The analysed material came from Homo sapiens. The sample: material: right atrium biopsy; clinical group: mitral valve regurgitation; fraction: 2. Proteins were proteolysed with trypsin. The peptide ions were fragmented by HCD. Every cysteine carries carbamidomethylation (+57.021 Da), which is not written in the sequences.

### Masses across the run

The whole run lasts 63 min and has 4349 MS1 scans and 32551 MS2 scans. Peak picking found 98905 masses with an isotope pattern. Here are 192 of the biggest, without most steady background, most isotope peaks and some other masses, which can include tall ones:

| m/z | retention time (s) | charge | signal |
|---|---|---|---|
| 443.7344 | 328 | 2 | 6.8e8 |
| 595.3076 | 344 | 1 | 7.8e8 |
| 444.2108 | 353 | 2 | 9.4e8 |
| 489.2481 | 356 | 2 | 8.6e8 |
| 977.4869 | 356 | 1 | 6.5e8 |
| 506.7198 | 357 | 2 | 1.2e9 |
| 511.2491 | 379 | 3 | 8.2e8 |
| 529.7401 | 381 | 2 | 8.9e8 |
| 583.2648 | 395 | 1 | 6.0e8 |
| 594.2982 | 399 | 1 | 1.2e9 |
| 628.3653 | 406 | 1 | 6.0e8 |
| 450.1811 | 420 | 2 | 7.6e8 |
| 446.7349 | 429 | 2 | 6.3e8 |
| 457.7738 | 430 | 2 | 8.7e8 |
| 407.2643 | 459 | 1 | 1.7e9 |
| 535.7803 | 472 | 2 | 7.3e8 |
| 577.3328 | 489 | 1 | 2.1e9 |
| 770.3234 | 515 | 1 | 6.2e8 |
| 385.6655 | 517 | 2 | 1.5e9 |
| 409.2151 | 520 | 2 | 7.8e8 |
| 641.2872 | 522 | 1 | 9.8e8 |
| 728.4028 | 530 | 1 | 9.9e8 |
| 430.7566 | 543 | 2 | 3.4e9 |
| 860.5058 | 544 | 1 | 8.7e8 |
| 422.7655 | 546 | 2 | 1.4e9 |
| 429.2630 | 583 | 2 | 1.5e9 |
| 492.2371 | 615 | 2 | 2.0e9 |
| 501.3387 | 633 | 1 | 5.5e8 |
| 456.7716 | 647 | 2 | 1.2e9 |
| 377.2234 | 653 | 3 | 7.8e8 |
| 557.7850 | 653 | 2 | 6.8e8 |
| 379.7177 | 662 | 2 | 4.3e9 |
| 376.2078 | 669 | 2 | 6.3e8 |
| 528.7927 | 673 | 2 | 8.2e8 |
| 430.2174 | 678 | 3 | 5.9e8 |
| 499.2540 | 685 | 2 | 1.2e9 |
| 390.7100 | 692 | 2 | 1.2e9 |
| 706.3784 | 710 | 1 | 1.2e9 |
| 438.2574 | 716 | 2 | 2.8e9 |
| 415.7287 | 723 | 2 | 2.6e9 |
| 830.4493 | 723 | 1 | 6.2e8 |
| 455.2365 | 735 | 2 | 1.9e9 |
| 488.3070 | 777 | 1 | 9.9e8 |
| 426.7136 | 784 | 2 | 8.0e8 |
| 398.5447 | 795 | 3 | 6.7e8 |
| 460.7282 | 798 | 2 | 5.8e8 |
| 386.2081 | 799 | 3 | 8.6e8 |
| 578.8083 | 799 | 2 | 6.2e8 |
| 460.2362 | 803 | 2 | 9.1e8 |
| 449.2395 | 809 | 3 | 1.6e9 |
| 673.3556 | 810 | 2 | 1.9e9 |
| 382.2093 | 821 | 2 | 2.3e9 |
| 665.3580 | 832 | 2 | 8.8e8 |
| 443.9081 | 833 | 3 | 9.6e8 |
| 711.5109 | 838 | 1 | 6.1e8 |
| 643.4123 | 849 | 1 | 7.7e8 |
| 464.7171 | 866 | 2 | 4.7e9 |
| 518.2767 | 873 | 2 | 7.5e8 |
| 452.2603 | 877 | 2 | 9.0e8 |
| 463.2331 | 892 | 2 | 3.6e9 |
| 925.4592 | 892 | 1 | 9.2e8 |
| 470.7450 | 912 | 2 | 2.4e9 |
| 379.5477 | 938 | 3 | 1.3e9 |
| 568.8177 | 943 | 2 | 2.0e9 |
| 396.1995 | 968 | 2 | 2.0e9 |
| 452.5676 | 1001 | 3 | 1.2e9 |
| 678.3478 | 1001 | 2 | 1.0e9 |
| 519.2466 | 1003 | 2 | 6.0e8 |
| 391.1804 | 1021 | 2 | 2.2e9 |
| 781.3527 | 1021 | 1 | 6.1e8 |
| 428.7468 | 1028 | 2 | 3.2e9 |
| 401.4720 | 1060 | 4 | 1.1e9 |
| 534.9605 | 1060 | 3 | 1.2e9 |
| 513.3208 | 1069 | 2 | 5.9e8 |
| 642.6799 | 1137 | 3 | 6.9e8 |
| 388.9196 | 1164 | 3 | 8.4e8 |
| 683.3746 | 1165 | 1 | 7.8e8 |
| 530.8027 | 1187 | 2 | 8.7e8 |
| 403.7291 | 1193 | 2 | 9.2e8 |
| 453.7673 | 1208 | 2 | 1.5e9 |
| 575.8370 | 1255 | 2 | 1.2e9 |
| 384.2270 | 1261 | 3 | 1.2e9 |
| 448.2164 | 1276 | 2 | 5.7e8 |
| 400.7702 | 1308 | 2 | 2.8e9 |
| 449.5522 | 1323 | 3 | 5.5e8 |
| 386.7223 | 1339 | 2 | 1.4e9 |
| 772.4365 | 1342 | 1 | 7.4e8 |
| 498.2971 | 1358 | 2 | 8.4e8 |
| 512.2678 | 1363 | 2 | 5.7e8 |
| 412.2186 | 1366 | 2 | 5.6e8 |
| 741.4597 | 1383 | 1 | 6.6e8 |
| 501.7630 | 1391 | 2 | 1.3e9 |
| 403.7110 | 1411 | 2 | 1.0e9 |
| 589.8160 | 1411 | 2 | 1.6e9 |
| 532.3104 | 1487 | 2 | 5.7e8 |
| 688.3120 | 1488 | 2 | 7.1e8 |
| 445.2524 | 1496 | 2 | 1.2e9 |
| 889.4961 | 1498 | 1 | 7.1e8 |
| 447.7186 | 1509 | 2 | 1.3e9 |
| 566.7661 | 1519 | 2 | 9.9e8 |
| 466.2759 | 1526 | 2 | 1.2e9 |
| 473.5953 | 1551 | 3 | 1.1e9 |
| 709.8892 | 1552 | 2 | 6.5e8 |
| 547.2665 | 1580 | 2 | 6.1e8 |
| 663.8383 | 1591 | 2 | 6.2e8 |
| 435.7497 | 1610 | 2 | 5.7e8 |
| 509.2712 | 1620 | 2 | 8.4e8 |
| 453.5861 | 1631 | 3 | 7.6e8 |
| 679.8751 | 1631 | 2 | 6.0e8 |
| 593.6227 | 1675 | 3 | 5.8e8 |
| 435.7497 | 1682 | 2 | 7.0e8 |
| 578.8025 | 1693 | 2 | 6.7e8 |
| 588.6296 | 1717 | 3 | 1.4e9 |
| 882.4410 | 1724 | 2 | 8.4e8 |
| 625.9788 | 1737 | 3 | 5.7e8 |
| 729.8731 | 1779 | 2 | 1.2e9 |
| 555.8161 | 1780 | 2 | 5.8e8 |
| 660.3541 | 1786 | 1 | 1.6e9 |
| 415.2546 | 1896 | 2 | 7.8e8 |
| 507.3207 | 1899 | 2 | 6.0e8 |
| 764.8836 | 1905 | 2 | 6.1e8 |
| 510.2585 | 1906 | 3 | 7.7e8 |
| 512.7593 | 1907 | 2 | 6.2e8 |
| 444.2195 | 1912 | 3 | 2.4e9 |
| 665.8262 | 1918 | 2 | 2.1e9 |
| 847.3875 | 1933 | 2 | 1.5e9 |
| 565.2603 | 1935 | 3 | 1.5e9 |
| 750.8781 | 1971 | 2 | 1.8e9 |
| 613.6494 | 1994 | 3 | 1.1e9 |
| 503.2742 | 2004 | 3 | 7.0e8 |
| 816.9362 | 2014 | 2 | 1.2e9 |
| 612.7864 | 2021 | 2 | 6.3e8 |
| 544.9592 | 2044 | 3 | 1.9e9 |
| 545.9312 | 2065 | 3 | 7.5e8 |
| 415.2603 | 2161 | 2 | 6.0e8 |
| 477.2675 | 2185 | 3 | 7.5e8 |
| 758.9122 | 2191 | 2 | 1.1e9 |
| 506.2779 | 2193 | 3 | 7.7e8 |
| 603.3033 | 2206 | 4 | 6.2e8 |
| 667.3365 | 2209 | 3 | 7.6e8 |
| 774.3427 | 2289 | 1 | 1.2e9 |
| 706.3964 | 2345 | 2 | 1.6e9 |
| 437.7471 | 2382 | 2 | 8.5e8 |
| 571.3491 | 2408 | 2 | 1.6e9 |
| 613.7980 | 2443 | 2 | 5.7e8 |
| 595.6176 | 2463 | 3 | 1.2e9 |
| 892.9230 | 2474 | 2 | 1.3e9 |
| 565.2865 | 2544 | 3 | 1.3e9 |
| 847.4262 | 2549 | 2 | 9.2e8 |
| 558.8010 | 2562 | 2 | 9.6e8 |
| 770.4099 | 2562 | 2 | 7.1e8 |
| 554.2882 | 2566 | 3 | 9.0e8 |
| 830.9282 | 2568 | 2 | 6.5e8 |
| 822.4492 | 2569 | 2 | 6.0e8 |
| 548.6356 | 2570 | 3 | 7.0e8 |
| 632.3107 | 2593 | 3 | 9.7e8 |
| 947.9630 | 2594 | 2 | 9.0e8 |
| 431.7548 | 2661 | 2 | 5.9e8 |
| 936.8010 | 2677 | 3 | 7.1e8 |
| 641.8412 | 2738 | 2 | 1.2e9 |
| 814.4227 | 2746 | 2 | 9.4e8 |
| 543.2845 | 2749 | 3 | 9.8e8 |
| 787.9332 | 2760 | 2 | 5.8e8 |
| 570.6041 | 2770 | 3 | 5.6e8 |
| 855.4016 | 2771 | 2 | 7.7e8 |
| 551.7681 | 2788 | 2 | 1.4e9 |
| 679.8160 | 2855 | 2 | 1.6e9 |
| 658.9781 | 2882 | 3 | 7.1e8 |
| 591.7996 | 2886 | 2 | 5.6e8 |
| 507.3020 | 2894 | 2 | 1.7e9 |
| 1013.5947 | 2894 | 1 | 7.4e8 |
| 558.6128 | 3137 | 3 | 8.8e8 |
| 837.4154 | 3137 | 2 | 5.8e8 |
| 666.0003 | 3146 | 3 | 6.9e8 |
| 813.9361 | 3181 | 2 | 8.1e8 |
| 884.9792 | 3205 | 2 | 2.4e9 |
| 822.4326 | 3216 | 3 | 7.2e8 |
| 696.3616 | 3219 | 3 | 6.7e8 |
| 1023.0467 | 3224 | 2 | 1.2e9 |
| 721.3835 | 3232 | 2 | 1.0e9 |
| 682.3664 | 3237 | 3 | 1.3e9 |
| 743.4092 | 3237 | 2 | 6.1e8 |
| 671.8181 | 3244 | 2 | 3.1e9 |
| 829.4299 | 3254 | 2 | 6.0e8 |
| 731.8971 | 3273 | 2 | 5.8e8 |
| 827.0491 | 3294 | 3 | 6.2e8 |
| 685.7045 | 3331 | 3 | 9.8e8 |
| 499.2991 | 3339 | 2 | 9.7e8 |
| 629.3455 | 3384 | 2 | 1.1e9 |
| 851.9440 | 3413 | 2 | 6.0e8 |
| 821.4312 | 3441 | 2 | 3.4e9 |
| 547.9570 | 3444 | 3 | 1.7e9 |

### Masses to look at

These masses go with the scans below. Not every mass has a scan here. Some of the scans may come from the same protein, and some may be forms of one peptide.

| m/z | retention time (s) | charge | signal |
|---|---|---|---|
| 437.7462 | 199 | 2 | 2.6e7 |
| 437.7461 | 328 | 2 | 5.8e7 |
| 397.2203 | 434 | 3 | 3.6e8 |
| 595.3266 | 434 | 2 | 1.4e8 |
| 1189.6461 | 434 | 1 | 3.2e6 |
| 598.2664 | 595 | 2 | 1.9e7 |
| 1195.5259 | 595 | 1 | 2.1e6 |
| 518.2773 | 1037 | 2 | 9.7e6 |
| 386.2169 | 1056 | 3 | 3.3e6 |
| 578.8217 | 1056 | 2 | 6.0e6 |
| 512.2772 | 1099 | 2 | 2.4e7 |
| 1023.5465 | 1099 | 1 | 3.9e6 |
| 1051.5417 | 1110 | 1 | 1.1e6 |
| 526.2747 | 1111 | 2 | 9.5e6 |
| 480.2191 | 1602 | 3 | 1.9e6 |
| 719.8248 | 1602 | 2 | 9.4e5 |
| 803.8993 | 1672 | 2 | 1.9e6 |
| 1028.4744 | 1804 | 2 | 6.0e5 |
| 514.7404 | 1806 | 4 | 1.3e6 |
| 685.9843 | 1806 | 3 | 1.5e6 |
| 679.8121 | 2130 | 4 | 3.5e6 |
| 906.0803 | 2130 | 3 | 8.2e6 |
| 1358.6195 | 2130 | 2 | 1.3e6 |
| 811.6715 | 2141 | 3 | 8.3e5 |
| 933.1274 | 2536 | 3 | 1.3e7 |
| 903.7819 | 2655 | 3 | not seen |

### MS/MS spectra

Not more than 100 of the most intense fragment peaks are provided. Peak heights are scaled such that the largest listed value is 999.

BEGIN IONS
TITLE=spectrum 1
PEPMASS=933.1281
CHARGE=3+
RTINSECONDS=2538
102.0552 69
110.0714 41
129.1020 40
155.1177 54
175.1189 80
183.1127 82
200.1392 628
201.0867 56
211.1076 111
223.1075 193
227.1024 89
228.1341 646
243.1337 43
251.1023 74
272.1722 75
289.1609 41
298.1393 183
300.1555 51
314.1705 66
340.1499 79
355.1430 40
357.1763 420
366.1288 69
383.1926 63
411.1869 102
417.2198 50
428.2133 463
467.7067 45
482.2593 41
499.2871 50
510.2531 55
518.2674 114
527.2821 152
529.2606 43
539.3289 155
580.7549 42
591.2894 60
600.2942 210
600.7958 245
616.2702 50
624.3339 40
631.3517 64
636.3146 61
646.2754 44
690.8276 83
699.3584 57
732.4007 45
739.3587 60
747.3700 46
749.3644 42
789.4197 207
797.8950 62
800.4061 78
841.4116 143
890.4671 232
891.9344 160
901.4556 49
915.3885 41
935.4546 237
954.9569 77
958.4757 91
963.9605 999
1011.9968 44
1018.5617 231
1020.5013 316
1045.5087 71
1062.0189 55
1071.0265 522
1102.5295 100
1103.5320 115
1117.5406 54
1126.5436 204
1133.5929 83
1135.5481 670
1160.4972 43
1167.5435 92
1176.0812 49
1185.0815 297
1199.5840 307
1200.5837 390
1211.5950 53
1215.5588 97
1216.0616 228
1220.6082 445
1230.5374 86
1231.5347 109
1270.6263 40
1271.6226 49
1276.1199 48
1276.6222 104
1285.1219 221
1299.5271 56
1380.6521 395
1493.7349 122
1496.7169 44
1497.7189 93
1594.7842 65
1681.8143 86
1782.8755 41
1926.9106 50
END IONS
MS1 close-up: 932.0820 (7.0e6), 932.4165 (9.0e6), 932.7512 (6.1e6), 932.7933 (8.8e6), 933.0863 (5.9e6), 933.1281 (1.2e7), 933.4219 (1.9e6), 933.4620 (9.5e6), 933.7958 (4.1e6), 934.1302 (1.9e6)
Candidate: unknown
Part of the spectrum fits: SYDPPCPGHWTPEAPGSGTTCPGLPR, charge 3, m/z 932.08; its peaks: y1 (175.12), b2 (251.10), y2 (272.17), b3 (366.13), y5 (539.33), y6 (699.36), y7 (800.41), y8 (901.46), y9 (958.48), y10 (1045.51), y11 (1102.53), y12 (1199.58), y13 (1270.63), y15 (1496.72)

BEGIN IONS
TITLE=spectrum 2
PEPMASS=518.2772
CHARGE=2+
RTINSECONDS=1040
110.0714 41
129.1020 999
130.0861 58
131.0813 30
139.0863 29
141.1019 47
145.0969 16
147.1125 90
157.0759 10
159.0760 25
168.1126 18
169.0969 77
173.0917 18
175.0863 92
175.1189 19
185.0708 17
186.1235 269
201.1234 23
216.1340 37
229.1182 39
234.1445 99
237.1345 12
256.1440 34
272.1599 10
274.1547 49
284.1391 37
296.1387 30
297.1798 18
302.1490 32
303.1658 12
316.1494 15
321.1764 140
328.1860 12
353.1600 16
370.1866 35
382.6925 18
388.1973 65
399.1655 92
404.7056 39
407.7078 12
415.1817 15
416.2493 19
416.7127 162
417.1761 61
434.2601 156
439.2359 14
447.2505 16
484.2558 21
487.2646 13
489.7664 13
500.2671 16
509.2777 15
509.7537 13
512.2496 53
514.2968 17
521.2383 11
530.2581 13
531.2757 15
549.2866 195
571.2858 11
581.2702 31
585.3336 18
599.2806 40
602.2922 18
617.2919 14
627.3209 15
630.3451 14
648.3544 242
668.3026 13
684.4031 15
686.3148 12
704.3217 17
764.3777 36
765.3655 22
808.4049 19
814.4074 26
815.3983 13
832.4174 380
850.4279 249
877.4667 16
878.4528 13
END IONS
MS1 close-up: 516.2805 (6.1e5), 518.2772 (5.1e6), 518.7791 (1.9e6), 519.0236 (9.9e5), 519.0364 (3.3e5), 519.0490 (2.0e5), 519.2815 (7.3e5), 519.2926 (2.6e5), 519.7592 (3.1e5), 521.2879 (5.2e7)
Candidate: GKW(ox)VDLSSK
Estimated confidence: 0.90
Alternatives: none close
Source protein: Myosin-binding protein C, cardiac-type (MYBPC3, Q14896)
Annotated peaks: y1-H2O (129.10), y7-H2O (832.42), b2 (186.12), y7 (850.43), y6 (648.35), y5 (549.29), y7-H2O²⁺ (416.71), y4 (434.26), y3 (321.18), y2 (234.14), y1 (147.11), b2-NH3 (169.10), b3 (388.20), int W(ox)VD (417.18), y1-NH3 (130.09), int W(ox)V-CO (274.15), int DL (229.12), y2-H2O (216.13), b3-H2O (370.19), int W(ox)V (302.15), int LS (201.12), y4-H2O (416.25), b5 (602.29), b2-H2O (168.11), y5-H2O (531.28), int DLS (316.15), y6-H2O (630.35), y8²⁺ (489.77), int W(ox)VDL (530.26), b4 (487.26), int VDL (328.19), y3-H2O (303.17)

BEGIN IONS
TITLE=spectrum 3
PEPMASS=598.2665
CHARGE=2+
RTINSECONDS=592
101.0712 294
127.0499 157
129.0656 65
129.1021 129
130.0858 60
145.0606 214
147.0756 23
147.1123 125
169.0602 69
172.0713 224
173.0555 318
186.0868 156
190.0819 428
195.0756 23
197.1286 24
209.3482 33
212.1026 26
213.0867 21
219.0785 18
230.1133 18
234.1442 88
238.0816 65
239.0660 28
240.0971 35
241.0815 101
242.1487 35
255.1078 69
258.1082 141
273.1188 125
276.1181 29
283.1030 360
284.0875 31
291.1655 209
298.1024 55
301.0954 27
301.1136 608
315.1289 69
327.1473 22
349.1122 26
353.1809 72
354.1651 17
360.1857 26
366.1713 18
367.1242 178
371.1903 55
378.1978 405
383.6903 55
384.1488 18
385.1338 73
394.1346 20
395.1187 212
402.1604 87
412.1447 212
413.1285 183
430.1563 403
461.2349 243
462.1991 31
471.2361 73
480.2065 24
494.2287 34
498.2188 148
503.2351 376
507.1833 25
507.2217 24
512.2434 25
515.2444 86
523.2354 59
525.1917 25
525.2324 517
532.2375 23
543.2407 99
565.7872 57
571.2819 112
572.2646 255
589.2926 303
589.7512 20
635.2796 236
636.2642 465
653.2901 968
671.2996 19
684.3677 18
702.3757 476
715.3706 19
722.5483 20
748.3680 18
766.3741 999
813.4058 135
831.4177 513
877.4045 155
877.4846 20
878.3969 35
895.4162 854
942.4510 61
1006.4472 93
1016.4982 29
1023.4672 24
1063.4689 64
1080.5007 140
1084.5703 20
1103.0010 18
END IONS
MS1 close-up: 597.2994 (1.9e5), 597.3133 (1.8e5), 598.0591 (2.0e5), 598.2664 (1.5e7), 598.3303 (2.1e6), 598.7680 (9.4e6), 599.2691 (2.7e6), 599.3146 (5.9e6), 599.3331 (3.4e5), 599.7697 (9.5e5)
Candidate: N(deam)GQEIQM(ox)SGSK
Estimated confidence: 0.99
Alternatives: none close
Source protein: Myosin-binding protein C, cardiac-type (MYBPC3, Q14896)
Annotated peaks: y7 (766.37), y6 (653.29), y8 (895.42), b3 (301.11), y5 (525.23), y8-CH4SO (831.42), y7-CH4SO (702.38), y6-NH3 (636.26), y4 (378.20), b4 (430.16), y9-H2O²⁺ (503.24), b3-H2O (283.10), b2 (173.06), y6-CH4SO (589.29), imm. Q (101.07), y5-CH4SO (461.23), y6-H2O (635.28), a2 (145.06), b4-H2O (412.14), y3 (291.17), b4-NH3 (413.13), int GQ (186.09), y8-H2O (877.40), int QE (258.11), y10 (1080.50), y1-H2O (129.10), y1 (147.11), a3 (273.12), b5 (543.24), y9-NH3 (1006.45), y2 (234.14), a4 (402.16), a5 (515.24), int QEI-H2O (353.18), int GQE (315.13), y10-NH3 (1063.47), y1-NH3 (130.09), y7²⁺ (383.69), int QEI (371.19), int QE-H2O (240.10), y8-NH3 (878.40), int IQ (242.15), b3-NH3 (284.09), y10-CH4SO (1016.50), y4-H2O (360.19), y9²⁺ (512.24), y9 (1023.47), y5-H2O (507.22), y10-NH3²⁺ (532.24), y6²⁺ (327.15), precursor-NH3²⁺ (589.75), b6 (671.30), y7-H2O (748.37), int QE-CO (230.11)

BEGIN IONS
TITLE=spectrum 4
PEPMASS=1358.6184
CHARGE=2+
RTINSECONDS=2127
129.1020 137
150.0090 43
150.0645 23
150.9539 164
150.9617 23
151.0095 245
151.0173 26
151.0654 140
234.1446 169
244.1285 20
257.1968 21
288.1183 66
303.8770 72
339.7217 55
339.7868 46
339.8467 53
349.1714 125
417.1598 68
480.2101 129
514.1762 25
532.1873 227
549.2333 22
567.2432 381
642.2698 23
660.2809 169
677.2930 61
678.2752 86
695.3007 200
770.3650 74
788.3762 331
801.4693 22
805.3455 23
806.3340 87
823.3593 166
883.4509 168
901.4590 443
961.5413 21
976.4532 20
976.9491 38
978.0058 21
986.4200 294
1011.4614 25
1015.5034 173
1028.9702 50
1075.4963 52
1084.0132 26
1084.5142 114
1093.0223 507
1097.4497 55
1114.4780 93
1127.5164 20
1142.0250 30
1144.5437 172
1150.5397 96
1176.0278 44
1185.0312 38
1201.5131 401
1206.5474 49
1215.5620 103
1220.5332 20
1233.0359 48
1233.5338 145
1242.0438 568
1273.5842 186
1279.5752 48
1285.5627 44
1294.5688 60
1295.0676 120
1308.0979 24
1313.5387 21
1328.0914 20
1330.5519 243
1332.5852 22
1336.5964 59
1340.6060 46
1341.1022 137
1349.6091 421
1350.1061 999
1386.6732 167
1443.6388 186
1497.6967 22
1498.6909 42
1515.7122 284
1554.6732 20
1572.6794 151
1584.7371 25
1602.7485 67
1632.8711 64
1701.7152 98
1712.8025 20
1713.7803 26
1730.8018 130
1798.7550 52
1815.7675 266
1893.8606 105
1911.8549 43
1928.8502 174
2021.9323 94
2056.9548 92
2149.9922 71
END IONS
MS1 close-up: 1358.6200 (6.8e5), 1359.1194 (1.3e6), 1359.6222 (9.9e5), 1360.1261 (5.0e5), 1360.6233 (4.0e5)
Candidate: TGEEDKKINEELESQYQQSMDSK
Estimated confidence: 0.99
Alternatives: none close
Source protein: Small acidic protein (SMAP, O00193)
Annotated peaks: precursor-NH3²⁺ (1350.11), b21²⁺ (1242.04), y18²⁺ (1093.02), b8 (901.46), precursor-H2O²⁺ (1349.61), y10 (1201.51), y5 (567.24), b7 (788.38), y8 (986.42), b13 (1515.71), y15 (1815.77), y11 (1330.55), b5 (532.19), y6 (695.30), b11 (1273.58), y12 (1443.64), y16 (1928.85), b9 (1015.50), b10 (1144.54), y2 (234.14), b6 (660.28), b8-H2O (883.45), b12 (1386.67), y7 (823.36), y13 (1572.68), b21-NH3²⁺ (1233.53), y1-H2O (129.10), b15 (1730.80), y4 (480.21), y3 (349.17), y18-NH3²⁺ (1084.51), b16 (1893.86), y14 (1701.72), y19²⁺ (1150.54), b17 (2021.93), y9 (1114.48), y17 (2056.95), y7-NH3 (806.33), y6-NH3 (678.28), b7-H2O (770.37), b18 (2149.99), b4 (417.16), b14 (1602.75), b3 (288.12), y6-H2O (677.29), y9-NH3 (1097.45), b18²⁺ (1075.50), y15-NH3 (1798.76), y17²⁺ (1028.97), y20-NH3²⁺ (1206.55), b21-H2O²⁺ (1233.04), y21²⁺ (1279.58), b22²⁺ (1285.56), b20-NH3²⁺ (1176.03), b13-NH3 (1498.69), y19-NH3²⁺ (1142.03), y18-H2O²⁺ (1084.01), b15-NH3 (1713.78), b17²⁺ (1011.46), b5-H2O (514.18), b14-H2O (1584.74), y22²⁺ (1308.10), b6-H2O (642.27), y7-H2O (805.35), y5-H2O (549.23), b13-H2O (1497.70), int KK (257.20), y11-NH3 (1313.54), y13-H2O (1554.67), b10-NH3 (1127.52), int DK (244.13), b15-H2O (1712.80)

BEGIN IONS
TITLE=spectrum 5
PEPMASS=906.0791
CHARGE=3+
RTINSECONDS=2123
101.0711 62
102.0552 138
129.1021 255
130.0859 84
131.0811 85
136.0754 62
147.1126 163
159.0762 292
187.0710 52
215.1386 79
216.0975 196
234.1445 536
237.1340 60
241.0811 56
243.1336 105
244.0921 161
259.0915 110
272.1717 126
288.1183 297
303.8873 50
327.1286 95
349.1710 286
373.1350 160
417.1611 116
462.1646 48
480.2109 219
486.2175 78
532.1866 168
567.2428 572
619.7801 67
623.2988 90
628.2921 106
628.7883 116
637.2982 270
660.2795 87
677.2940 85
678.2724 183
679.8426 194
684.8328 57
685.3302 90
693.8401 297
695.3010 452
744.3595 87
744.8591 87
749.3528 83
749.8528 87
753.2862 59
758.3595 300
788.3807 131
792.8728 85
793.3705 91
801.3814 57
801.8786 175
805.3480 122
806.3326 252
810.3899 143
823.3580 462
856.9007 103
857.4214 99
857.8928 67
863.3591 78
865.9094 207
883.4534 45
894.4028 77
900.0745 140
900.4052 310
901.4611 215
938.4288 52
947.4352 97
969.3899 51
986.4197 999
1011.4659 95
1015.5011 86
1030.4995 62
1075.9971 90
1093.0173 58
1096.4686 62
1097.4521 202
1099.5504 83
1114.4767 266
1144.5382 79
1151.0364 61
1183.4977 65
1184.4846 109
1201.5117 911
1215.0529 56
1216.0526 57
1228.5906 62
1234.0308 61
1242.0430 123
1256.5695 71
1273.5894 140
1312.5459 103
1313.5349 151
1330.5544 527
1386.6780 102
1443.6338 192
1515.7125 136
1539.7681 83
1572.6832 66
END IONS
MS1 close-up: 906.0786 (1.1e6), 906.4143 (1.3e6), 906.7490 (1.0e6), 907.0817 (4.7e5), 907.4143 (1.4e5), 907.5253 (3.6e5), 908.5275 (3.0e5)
The same neutral mass as scan 4, at another charge and at about the same time. The peaks in common include scan 4's y7, y8, y9, y10, y11, y12, y13 and y18²⁺.
Candidate: TGEEDKKINEELESQYQQSMDSK
Estimated confidence: 0.99
Alternatives: none close
Source protein: Small acidic protein (SMAP, O00193)
Annotated peaks: y8 (986.42), y10 (1201.51), y5 (567.24), y2 (234.14), y11 (1330.55), y7 (823.36), y6 (695.30), precursor-NH3³⁺ (900.41), b13²⁺ (758.36), b3 (288.12), b12²⁺ (693.84), b2 (159.08), y3 (349.17), b11²⁺ (637.30), y9 (1114.48), y1-H2O (129.10), y7-NH3 (806.33), y4 (480.21), b8 (901.46), b15²⁺ (865.91), y9-NH3 (1097.45), int SQ (216.10), y12 (1443.63), y6-NH3 (678.27), b14²⁺ (801.88), b5 (532.19), y1 (147.11), int NE (244.09), int NEE (373.14), y11-NH3 (1313.53), precursor-H2O³⁺ (900.07), b11 (1273.59), imm. E (102.06), b13 (1515.71), b7 (788.38), b21²⁺ (1242.04), y7-H2O (805.35), b4 (417.16), b11-NH3²⁺ (628.79), int EE (259.09), y10-NH3 (1184.48), b11-H2O²⁺ (628.29), int EL (243.13), b15-H2O²⁺ (856.90), y11-H2O (1312.55), b12 (1386.68), b16²⁺ (947.44), b17²⁺ (1011.47), b14-NH3²⁺ (793.37), b12-NH3²⁺ (685.33), b13-NH3²⁺ (749.85), b6 (660.28), b9 (1015.50), y6-H2O (677.29), b14-H2O²⁺ (792.87), a2 (131.08), y1-NH3 (130.09), b13-H2O²⁺ (749.35), int EL-CO (215.14), b10 (1144.54), int INEE (486.22), b11-NH3 (1256.57), y13 (1572.68), y10-H2O (1183.50), imm. Y (136.08), y9-H2O (1096.47), imm. Q (101.07), y18²⁺ (1093.02), b12-H2O²⁺ (684.83), int EE-H2O (241.08), y20²⁺ (1215.05), int GE (187.07), b16-H2O²⁺ (938.43), y8-NH3 (969.39), int QSMD (462.16), b8-H2O (883.45)

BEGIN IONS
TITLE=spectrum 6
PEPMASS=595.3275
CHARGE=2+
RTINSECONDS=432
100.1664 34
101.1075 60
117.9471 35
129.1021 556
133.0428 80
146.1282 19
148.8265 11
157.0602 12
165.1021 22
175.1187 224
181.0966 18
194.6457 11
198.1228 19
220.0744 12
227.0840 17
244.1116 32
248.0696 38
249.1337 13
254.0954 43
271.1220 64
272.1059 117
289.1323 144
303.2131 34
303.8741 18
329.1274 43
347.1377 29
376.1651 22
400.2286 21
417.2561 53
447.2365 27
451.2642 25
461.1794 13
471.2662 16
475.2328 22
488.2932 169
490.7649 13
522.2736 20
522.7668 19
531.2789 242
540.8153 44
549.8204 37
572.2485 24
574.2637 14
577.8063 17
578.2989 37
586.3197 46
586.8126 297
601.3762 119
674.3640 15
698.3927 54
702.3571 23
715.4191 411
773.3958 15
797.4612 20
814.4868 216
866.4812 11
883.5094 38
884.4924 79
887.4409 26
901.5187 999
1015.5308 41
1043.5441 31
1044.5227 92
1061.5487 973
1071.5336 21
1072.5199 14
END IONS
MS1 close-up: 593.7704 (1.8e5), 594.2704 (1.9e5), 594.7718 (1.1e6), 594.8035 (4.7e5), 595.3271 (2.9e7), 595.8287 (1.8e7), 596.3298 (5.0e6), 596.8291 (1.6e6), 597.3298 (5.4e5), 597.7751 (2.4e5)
Candidate: KCSVNLANKR
Estimated confidence: 0.99
Alternatives: none close
Source protein: Isoform 1 of Four and a half LIM domains protein 1 (FHL1, Q13642-1) (or a close relative)
Annotated peaks: y8 (901.52), y9 (1061.55), y6 (715.42), precursor-NH3²⁺ (586.81), y9²⁺ (531.28), y1 (175.12), y7 (814.49), y4 (488.29), b2 (289.13), y5 (601.38), b2-NH3 (272.11), y9-NH3 (1044.52), imm. C(cam) (133.04), y8-NH3 (884.49), b2-H2O (271.12), a1 (101.11), y6-NH3 (698.39), y3 (417.26), precursor-H2O²⁺ (586.32), int CSV-H2O (329.13), b9 (1015.53), int CS (248.07), y8-H2O (883.51), y2 (303.21), y9-H2O (1043.54), int CSV (347.14), a4 (447.24), b8 (887.44), y8²⁺ (451.26), b5-NH3 (572.25), b6 (702.36), b4 (475.23), b3 (376.17), y3-NH3 (400.23), y9-H2O²⁺ (522.27), y7-NH3 (797.46), y9-NH3²⁺ (522.77), y4-NH3 (471.27), a6 (674.36), b7 (773.40), int CSVN (461.18), int CS-CO (220.07)

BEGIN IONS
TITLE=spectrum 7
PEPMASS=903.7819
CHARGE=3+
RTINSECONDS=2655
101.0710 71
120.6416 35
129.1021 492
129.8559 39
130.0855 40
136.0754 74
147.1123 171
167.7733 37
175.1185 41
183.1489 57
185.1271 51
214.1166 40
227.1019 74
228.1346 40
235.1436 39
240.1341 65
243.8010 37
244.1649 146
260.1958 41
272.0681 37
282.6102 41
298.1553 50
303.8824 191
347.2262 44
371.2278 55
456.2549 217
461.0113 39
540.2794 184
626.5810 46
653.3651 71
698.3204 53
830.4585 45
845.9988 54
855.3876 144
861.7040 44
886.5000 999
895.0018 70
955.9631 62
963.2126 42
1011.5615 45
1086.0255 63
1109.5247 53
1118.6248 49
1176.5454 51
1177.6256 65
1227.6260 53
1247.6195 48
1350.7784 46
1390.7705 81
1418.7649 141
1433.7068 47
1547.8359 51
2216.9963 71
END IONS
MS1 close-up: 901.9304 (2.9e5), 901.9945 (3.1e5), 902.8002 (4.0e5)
Candidate: unidentified

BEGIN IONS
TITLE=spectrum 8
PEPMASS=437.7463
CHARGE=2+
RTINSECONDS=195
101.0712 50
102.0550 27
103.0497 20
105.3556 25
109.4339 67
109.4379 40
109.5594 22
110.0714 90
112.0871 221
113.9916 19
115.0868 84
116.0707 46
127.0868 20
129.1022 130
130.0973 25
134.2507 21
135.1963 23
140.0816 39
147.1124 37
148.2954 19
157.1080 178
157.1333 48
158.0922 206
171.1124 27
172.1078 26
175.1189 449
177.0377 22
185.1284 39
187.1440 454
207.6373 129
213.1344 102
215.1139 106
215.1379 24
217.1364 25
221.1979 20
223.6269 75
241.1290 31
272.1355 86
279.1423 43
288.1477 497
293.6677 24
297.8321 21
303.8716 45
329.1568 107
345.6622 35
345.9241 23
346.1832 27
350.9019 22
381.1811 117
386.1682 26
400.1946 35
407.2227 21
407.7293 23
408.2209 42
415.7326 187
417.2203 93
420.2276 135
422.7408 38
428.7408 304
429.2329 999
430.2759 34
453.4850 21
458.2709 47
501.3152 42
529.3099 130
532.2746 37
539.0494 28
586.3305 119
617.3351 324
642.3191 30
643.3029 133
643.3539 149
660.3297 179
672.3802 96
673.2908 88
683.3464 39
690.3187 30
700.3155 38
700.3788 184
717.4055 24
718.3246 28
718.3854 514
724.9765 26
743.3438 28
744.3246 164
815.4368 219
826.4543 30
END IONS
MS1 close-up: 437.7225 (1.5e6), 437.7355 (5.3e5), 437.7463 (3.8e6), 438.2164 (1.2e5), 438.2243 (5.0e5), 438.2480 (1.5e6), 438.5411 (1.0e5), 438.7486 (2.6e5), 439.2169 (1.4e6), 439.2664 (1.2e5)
Candidate: RTSLAGGGR
Estimated confidence: 0.99
Alternatives: none close
Source protein: Myosin-binding protein C, cardiac-type (MYBPC3, Q14896)
Annotated peaks: precursor-NH3²⁺ (429.23), y8 (718.39), y1 (175.12), y7 (617.34), precursor-H2O²⁺ (428.74), imm. R-NH3 (112.09), y1-NH3 (158.09), b8 (700.38), y1-H2O (157.11), b7 (643.35), b5 (529.31), b6 (586.33), y4-NH3 (329.16), y2-NH3 (215.11), a8 (672.38), y5 (417.22), y3-NH3 (272.14), int LA-CO (157.13), b4 (458.27), a5 (501.32), b8-NH3 (683.35), int LA (185.13), y5-NH3 (400.19), a4 (430.28), b2-NH3 (241.13), y4 (346.18), b6²⁺ (293.67)

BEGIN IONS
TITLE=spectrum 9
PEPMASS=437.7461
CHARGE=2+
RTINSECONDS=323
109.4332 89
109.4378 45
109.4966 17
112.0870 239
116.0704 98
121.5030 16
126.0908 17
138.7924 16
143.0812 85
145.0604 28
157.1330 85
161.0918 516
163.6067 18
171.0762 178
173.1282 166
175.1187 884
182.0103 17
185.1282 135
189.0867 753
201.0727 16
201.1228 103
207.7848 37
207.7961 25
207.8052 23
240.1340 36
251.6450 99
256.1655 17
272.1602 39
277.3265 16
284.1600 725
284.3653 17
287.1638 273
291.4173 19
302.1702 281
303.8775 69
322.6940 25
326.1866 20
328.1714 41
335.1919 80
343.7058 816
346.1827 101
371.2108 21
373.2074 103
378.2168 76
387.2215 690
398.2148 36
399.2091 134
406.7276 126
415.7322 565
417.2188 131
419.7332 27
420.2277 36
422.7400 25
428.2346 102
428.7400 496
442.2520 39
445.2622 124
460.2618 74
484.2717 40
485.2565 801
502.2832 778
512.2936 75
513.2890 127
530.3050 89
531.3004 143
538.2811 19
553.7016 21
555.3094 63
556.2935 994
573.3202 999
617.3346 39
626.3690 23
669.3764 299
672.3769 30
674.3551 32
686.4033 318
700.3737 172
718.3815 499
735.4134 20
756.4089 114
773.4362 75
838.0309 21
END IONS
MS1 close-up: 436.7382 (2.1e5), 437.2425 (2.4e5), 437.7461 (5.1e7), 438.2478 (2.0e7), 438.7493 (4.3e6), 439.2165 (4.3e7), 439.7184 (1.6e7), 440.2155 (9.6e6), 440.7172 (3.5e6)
Candidate: TSLAGGGRR
Estimated confidence: 0.99
Alternatives: none close
Source protein: Myosin-binding protein C, cardiac-type (MYBPC3, Q14896)
Annotated peaks: y6 (573.32), y6-NH3 (556.29), y1 (175.12), y7²⁺ (343.71), y5-NH3 (485.26), y5 (502.28), b2 (189.09), b3-H2O (284.16), y8²⁺ (387.22), a2 (161.09), precursor-H2O²⁺ (428.74), y7 (686.40), y7-NH3 (669.38), b3 (302.17), y6²⁺ (287.16), imm. R-NH3 (112.09), b2-H2O (171.08), b8 (700.37), int SL-CO (173.13), int LA (185.13), y4 (445.26), y8-NH3 (756.41), b4 (373.21), int SL (201.12), y4-NH3 (428.23), y5²⁺ (251.65), int LA-CO (157.13), y7-NH3²⁺ (335.19), y8-H2O²⁺ (378.22), y8 (773.44), int GGGR (328.17), int SLA (272.16), a8 (672.38), y3-NH3 (371.21)

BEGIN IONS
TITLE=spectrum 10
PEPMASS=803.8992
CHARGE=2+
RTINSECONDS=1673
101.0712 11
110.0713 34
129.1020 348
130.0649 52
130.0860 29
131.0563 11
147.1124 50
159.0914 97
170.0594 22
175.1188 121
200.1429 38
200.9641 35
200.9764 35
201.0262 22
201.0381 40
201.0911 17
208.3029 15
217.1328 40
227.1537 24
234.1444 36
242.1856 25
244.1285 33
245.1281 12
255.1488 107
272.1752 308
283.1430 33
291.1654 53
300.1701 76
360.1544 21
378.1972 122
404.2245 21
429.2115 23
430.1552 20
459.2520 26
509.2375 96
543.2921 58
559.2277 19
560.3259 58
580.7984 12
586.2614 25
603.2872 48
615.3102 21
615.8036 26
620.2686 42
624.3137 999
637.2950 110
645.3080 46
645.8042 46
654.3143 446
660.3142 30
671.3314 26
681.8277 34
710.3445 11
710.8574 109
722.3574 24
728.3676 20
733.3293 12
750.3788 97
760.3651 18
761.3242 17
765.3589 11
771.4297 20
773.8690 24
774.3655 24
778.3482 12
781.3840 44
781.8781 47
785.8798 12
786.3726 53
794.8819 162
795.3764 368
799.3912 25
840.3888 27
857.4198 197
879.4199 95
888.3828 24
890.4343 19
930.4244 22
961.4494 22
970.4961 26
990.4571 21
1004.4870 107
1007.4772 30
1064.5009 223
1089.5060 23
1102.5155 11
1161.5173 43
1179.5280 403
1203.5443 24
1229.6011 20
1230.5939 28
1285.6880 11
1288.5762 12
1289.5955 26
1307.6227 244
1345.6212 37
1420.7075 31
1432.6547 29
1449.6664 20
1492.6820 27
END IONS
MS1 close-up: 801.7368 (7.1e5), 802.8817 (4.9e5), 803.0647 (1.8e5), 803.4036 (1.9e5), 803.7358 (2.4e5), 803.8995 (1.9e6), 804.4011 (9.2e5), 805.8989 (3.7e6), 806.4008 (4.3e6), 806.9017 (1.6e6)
Against scan 3, this peptide measures about 411.27 Da heavier. The peaks in common include scan 3's y1, y2, y3 and y4.
Candidate: WLKN(deam)GQEIQMSGSK
Estimated confidence: 0.99
Alternatives: none close
Source protein: Myosin-binding protein C, cardiac-type (MYBPC3, Q14896)
Annotated peaks: y12²⁺ (654.31), y11 (1179.53), precursor-NH3²⁺ (795.38), y1-H2O (129.10), a2 (272.18), y12 (1307.62), y10 (1064.50), b7 (857.42), y4 (378.20), y6 (637.30), y13²⁺ (710.86), y7 (750.38), imm. W (159.09), y5 (509.24), y8 (879.42), b2 (300.17), b4 (543.29), y3 (291.17), y1 (147.11), y12-NH3²⁺ (645.80), y12-H2O²⁺ (645.31), y11-H2O (1161.52), y6-NH3 (620.27), y2 (234.14), int KN(deam) (244.13), y13 (1420.71), y9 (1007.48), y1-NH3 (130.09), b10+i (1230.59), b7-NH3 (840.39), b8 (970.50), int LK (242.19), b7²⁺ (429.21), y9-NH3 (990.46), int N(deam)GQE (430.16), b6 (728.37), b10 (1229.60), imm. Q (101.07)

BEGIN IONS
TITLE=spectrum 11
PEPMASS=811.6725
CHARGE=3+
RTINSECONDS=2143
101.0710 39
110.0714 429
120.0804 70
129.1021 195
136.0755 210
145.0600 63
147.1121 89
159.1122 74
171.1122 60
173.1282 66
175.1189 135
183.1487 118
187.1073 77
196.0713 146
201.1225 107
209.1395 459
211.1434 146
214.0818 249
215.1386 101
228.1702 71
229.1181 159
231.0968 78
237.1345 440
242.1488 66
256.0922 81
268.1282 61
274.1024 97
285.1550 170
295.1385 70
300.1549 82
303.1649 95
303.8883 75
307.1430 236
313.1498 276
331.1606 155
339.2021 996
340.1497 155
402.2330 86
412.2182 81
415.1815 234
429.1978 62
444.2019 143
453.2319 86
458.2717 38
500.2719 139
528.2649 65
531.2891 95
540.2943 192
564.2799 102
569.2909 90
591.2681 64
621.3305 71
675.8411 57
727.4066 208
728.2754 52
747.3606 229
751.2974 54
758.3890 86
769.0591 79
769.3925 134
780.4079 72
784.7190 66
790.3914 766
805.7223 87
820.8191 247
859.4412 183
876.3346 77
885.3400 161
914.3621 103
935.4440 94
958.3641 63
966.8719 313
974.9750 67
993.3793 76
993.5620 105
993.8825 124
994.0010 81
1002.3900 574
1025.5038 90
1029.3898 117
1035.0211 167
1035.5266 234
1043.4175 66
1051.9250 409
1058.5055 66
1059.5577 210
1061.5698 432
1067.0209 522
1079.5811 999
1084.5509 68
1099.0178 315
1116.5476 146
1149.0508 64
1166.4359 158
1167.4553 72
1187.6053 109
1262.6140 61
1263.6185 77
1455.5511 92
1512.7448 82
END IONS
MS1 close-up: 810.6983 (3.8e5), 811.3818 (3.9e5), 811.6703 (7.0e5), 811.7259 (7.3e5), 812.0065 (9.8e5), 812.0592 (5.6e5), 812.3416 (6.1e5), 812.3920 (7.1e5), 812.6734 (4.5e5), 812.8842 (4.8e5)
Candidate: GSSVVAYEGQSW(ox)HDYCFHCK
Estimated confidence: 0.75
Alternatives: none close
Source protein: Isoform 1 of Four and a half LIM domains protein 1 (FHL1, Q13642-1) (or a close relative), if the peptide is right
Annotated peaks: y15²⁺ (1002.39), imm. H (110.07), y16²⁺ (1051.93), y14²⁺ (966.87), b4-H2O (313.15), b3-H2O (214.08), y12²⁺ (820.82), y2 (307.14), imm. Y (136.08), y1-H2O (129.10), y13²⁺ (885.34), y8 (1166.44), b4 (331.16), y3 (444.20), y15-NH3²⁺ (993.88), y7 (1029.39), y6 (914.36), a4 (303.16), y10 (1455.55), y1 (147.11), b5-H2O (412.22), y13-H2O²⁺ (876.33), y15-H2O²⁺ (993.38), imm. F (120.08), y16-NH3²⁺ (1043.42), y4 (591.27), b2 (145.06), y14-NH3²⁺ (958.36), y5 (751.30), y10²⁺ (728.28), imm. Q (101.07)

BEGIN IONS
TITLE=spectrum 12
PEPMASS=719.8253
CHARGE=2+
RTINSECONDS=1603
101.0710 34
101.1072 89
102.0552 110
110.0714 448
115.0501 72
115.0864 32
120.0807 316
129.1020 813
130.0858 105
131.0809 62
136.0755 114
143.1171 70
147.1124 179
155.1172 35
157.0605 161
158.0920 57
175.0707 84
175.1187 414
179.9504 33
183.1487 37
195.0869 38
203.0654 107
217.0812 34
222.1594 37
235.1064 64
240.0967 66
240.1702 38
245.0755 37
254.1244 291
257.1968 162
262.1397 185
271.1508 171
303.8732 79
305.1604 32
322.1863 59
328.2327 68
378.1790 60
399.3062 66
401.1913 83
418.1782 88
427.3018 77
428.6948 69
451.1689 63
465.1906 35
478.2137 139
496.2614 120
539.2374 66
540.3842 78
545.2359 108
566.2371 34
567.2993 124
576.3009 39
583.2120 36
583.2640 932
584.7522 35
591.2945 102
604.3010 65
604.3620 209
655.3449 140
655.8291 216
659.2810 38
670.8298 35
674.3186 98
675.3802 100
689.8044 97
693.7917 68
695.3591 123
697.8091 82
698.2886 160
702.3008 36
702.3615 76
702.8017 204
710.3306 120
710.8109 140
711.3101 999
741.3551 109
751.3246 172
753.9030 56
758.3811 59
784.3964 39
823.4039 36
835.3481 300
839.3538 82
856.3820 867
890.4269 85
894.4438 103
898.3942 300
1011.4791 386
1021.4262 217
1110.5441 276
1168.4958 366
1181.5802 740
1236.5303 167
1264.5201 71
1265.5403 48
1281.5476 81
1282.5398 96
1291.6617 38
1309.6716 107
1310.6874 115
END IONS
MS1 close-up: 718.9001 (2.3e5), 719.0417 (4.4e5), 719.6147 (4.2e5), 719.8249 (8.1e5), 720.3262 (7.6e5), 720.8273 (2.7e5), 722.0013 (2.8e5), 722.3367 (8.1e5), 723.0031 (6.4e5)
Candidate: NRFWHDTCFR
Estimated confidence: 0.99
Alternatives: none close
Source protein: Isoform 1 of Four and a half LIM domains protein 1 (FHL1, Q13642-1) (or a close relative)
Annotated peaks: precursor-NH3²⁺ (711.31), y4 (583.26), b6 (856.38), imm. H (110.07), y1 (175.12), y8 (1168.50), imm. F (120.08), y6 (835.35), b2-NH3 (254.12), y7 (1021.43), b2 (271.15), a9 (1236.53), y5 (698.29), precursor-H2O²⁺ (710.81), b5 (741.36), y6²⁺ (418.18), b3-NH3 (401.19), b6-NH3 (839.35), b9 (1264.52), b6²⁺ (428.69), b4 (604.30), y2 (322.19), y1-NH3 (158.09), a4 (576.30), y8²⁺ (584.75), y3-NH3 (465.19), y4-NH3 (566.24), int DT (217.08), y2-NH3 (305.16)

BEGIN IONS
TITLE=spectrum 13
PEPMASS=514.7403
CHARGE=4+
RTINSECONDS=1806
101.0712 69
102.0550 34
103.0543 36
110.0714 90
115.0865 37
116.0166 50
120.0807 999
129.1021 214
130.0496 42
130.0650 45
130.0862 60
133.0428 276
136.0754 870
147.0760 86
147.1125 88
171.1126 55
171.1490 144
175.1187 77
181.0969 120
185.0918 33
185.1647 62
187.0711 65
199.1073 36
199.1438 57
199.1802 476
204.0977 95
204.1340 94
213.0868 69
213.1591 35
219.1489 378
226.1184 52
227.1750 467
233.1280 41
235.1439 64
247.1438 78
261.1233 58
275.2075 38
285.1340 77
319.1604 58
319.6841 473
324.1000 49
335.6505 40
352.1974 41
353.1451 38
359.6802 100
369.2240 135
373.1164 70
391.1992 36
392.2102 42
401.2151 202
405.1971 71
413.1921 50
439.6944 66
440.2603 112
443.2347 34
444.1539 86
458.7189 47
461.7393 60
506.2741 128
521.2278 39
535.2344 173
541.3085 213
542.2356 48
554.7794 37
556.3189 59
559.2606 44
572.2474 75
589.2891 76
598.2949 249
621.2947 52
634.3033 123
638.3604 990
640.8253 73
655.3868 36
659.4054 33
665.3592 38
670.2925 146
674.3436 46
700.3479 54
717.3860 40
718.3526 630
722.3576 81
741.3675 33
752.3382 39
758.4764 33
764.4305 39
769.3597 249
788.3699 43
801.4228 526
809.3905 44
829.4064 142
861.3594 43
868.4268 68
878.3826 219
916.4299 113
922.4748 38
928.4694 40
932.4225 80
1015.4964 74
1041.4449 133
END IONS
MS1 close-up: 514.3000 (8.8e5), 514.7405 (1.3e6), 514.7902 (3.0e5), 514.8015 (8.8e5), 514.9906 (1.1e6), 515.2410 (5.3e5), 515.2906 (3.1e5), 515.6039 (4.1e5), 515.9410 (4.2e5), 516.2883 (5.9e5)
Candidate: FVFHQEQVYCPDCAKK
Estimated confidence: 0.99
Alternatives: none close
Source protein: Isoform 1 of Four and a half LIM domains protein 1 (FHL1, Q13642-1) (or a close relative)
Annotated peaks: imm. F (120.08), imm. Y (136.08), y6 (718.35), a2 (219.15), imm. C(cam) (133.04), y7 (878.38), y1-H2O (129.10), y8 (1041.44), y4 (506.27), b7 (916.43), y6²⁺ (359.68), imm. H (110.07), y1 (147.11), int PDCA (444.15), b2 (247.14), int PDCAK (572.25), b8 (1015.50), int CPD (373.12), imm. Q (101.07), y7²⁺ (439.69), y1-NH3 (130.09), y6-H2O (700.35), y5 (621.29), int FHQ (413.19), int FHQE (542.24), b7²⁺ (458.72), b6 (788.37), y7-NH3 (861.36), y8²⁺ (521.23), y2 (275.21), int QVY (391.20), imm. E (102.06)
Probably co-isolated: IIYPTAPPR, charge 2, m/z 514.30; its peaks: y1 (175.12), b2 (227.18), y3 (369.22), y4 (440.26), y5 (541.31), y6 (638.36), y7 (801.42)

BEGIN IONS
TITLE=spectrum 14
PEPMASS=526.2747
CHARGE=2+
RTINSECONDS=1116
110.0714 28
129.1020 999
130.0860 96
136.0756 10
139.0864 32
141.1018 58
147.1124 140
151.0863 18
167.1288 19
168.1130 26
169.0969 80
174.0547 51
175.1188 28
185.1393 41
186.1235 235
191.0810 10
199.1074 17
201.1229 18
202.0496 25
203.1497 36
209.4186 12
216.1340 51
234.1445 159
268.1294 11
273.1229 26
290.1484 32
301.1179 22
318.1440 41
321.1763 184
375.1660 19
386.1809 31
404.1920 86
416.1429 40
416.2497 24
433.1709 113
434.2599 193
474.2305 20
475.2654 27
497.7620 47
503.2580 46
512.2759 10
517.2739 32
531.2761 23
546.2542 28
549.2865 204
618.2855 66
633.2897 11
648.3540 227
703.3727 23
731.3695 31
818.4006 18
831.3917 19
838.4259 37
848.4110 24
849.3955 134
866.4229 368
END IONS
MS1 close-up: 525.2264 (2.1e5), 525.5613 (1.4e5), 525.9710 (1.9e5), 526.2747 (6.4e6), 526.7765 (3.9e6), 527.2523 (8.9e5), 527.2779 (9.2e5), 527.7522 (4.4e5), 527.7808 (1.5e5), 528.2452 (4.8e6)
Against scan 2, this peptide measures about 16.00 Da heavier. The peaks in common include that scan's b2, y1, y2, y3, y4, y5 and y6. Moved by the same mass, divided by the ion's charge: scan 2's b3 to 404.19, b4 to 503.26, b5 to 618.29, y7 to 866.42, y8²⁺ to 497.76.
Candidate: GKW(diox)VDLSSK
Estimated confidence: 0.90
Alternatives: none close
Source protein: Myosin-binding protein C, cardiac-type (MYBPC3, Q14896)
Annotated peaks: y1-H2O (129.10), y7 (866.42), b2 (186.12), y6 (648.35), y5 (549.29), y4 (434.26), y3 (321.18), y2 (234.14), y1 (147.11), y7-NH3 (849.40), int W(diox)VD (433.17), y1-NH3 (130.09), b3 (404.19), b2-NH3 (169.10), b5 (618.29), y2-H2O (216.13), y8²⁺ (497.76), b4 (503.26), int W(diox)V (318.14), int W(diox)V-CO (290.15), b3-H2O (386.18), b6 (731.37), int W(diox)VDL (546.25), a4 (475.27), b2-H2O (168.11), y7-H2O (848.41), y4-H2O (416.25), y5-H2O (531.28), a6 (703.37), b7 (818.40), int LS (201.12)

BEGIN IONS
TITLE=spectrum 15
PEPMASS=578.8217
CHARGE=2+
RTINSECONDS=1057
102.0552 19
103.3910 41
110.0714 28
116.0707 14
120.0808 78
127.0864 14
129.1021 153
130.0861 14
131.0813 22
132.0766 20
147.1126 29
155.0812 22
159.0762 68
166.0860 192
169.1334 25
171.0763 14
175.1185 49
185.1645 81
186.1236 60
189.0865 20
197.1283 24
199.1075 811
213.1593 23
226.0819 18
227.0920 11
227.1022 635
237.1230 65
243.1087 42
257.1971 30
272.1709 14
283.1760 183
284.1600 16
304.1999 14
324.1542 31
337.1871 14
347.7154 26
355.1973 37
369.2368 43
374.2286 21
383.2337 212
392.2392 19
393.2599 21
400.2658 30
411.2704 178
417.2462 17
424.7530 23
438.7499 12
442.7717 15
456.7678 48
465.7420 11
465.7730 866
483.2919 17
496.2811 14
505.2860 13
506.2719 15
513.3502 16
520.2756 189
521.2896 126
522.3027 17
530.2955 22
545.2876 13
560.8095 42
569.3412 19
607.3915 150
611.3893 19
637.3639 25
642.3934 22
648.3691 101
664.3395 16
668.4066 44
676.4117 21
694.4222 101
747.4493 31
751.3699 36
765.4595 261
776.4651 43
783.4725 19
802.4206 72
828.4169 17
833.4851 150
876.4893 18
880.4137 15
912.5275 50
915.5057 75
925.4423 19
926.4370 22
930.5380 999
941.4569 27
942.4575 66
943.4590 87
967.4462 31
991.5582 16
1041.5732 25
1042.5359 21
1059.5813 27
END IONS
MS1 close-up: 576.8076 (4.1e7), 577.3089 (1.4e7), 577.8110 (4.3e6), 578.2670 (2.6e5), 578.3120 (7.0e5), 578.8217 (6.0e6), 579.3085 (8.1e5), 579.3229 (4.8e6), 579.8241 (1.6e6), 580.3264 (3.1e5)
Candidate: PEPGKKPVSAF
Estimated confidence: 0.99
Alternatives: none close
Source protein: Myosin-binding protein C, cardiac-type (MYBPC3, Q14896)
Annotated peaks: y9 (930.54), y9²⁺ (465.77), a2 (199.11), b2 (227.10), y1 (166.09), y5 (520.28), int PGK (283.18), int PGKK (411.27), int PGKKPV (607.39), b8 (833.49), y10-H2O²⁺ (521.29), y6 (648.37), imm. F (120.08), int SA (159.08), y2 (237.12), int GK (186.12), y9-H2O (912.53), y9-H2O²⁺ (456.77), y7 (776.47), int PVSA (355.20), b3 (324.15), int KK (257.20), y10 (1059.58), y10-H2O (1041.57), b6 (637.36), int PV-CO (169.13), int PV (197.13), y10²⁺ (530.30), int SA-CO (131.08), int PG (155.08), imm. E (102.06), b8²⁺ (417.25), b10 (991.56), int PVS (284.16), b10²⁺ (496.28), int PG-CO (127.09)

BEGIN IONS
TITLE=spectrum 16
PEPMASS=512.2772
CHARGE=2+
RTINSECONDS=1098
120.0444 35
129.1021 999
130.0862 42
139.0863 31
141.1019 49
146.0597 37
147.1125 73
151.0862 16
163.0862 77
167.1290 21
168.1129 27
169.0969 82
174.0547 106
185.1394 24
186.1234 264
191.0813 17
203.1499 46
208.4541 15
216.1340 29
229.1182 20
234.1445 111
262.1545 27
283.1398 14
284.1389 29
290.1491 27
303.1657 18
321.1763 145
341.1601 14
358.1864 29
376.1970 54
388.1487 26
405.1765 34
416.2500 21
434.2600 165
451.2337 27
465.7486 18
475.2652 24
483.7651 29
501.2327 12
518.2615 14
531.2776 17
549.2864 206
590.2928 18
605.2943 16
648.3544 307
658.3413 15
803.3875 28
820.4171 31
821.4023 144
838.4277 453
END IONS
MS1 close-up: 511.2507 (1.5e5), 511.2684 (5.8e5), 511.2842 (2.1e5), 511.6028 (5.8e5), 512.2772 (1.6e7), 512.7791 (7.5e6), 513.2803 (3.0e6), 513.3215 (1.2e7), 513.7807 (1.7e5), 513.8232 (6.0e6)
Compared with scan 2, this peptide measures about 12.00 Da lighter. Shared peaks include that scan's b2, y1, y2, y3, y4, y5 and y6. Shifted by that mass, divided by the ion's charge: scan 2's b3 to 376.20, b4 to 475.27, b5 to 590.29, y7 to 838.43, y8²⁺ to 483.77.
Candidate: GKW(kyn)VDLSSK
Estimated confidence: 0.90
Alternatives: none close
Source protein: Myosin-binding protein C, cardiac-type (MYBPC3, Q14896)
Annotated peaks: y1-H2O (129.10), y7 (838.43), y6 (648.35), b2 (186.12), y5 (549.29), y4 (434.26), y3 (321.18), y7-NH3 (821.40), y2 (234.14), b2-NH3 (169.10), y1 (147.11), b3 (376.20), y1-NH3 (130.09), int W(kyn)VD (405.18), y7-H2O (820.42), b3-H2O (358.19), y8²⁺ (483.77), y2-H2O (216.13), int W(kyn)V-CO (262.15), int W(kyn)V (290.15), b2-H2O (168.11), b4 (475.27), y4-H2O (416.25), int DL (229.12), b5 (590.29), y3-H2O (303.17), y5-H2O (531.28), int W(kyn)VDL (518.26)

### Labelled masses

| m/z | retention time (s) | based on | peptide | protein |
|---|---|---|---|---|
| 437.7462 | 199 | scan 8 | RTSLAGGGR | MYBPC3 |
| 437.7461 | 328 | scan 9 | TSLAGGGRR | MYBPC3 |
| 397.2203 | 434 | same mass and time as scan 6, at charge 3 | KCSVNLANKR | FHL1 (or a close relative) |
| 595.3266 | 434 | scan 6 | KCSVNLANKR | FHL1 (or a close relative) |
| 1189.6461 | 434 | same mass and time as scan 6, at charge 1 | KCSVNLANKR | FHL1 (or a close relative) |
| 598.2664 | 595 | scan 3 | N(deam)GQEIQM(ox)SGSK | MYBPC3 |
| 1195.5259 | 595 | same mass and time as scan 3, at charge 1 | N(deam)GQEIQM(ox)SGSK | MYBPC3 |
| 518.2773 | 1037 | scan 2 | GKW(ox)VDLSSK | MYBPC3 |
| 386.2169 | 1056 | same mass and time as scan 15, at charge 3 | PEPGKKPVSAF | MYBPC3 |
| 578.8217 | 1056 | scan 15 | PEPGKKPVSAF | MYBPC3 |
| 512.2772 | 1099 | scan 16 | GKW(kyn)VDLSSK | MYBPC3 |
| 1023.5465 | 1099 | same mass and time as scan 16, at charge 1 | GKW(kyn)VDLSSK | MYBPC3 |
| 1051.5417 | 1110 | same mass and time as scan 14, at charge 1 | GKW(diox)VDLSSK | MYBPC3 |
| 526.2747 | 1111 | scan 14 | GKW(diox)VDLSSK | MYBPC3 |
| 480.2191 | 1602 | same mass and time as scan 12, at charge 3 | NRFWHDTCFR | FHL1 (or a close relative) |
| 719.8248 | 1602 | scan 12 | NRFWHDTCFR | FHL1 (or a close relative) |
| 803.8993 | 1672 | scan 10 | WLKN(deam)GQEIQMSGSK | MYBPC3 |
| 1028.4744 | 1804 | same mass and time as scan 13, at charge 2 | FVFHQEQVYCPDCAKK | FHL1 (or a close relative) |
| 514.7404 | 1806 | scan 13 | FVFHQEQVYCPDCAKK | FHL1 (or a close relative) |
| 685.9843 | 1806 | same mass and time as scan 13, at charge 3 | FVFHQEQVYCPDCAKK | FHL1 (or a close relative) |
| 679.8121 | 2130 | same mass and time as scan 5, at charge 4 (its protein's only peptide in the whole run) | TGEEDKKINEELESQYQQSMDSK | SMAP (rests on one peptide) |
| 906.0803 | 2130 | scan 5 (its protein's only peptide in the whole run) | TGEEDKKINEELESQYQQSMDSK | SMAP (rests on one peptide) |
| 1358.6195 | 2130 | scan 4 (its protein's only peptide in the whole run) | TGEEDKKINEELESQYQQSMDSK | SMAP (rests on one peptide) |
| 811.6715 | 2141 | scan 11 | GSSVVAYEGQSW(ox)HDYCFHCK (uncertain) | FHL1 (or a close relative), if the peptide is right |
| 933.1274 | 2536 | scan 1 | no label | - |
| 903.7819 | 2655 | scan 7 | no label | - |

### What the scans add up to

- Scans 2, 3, 8, 9, 10, 14, 15 and 16: 6 peptides of Myosin-binding protein C, cardiac-type (MYBPC3, Q14896). These scans cover residues 2-12, 194-202, 273-282 and 396-409 of its 1274 residues.
- Scans 6, 12 and 13: 3 peptides of Isoform 1 of Four and a half LIM domains protein 1 (FHL1, Q13642-1). These scans cover residues 58-67 and 254-279 of its 280 residues. Each could also come from a close relative. Scan 11 may belong here too.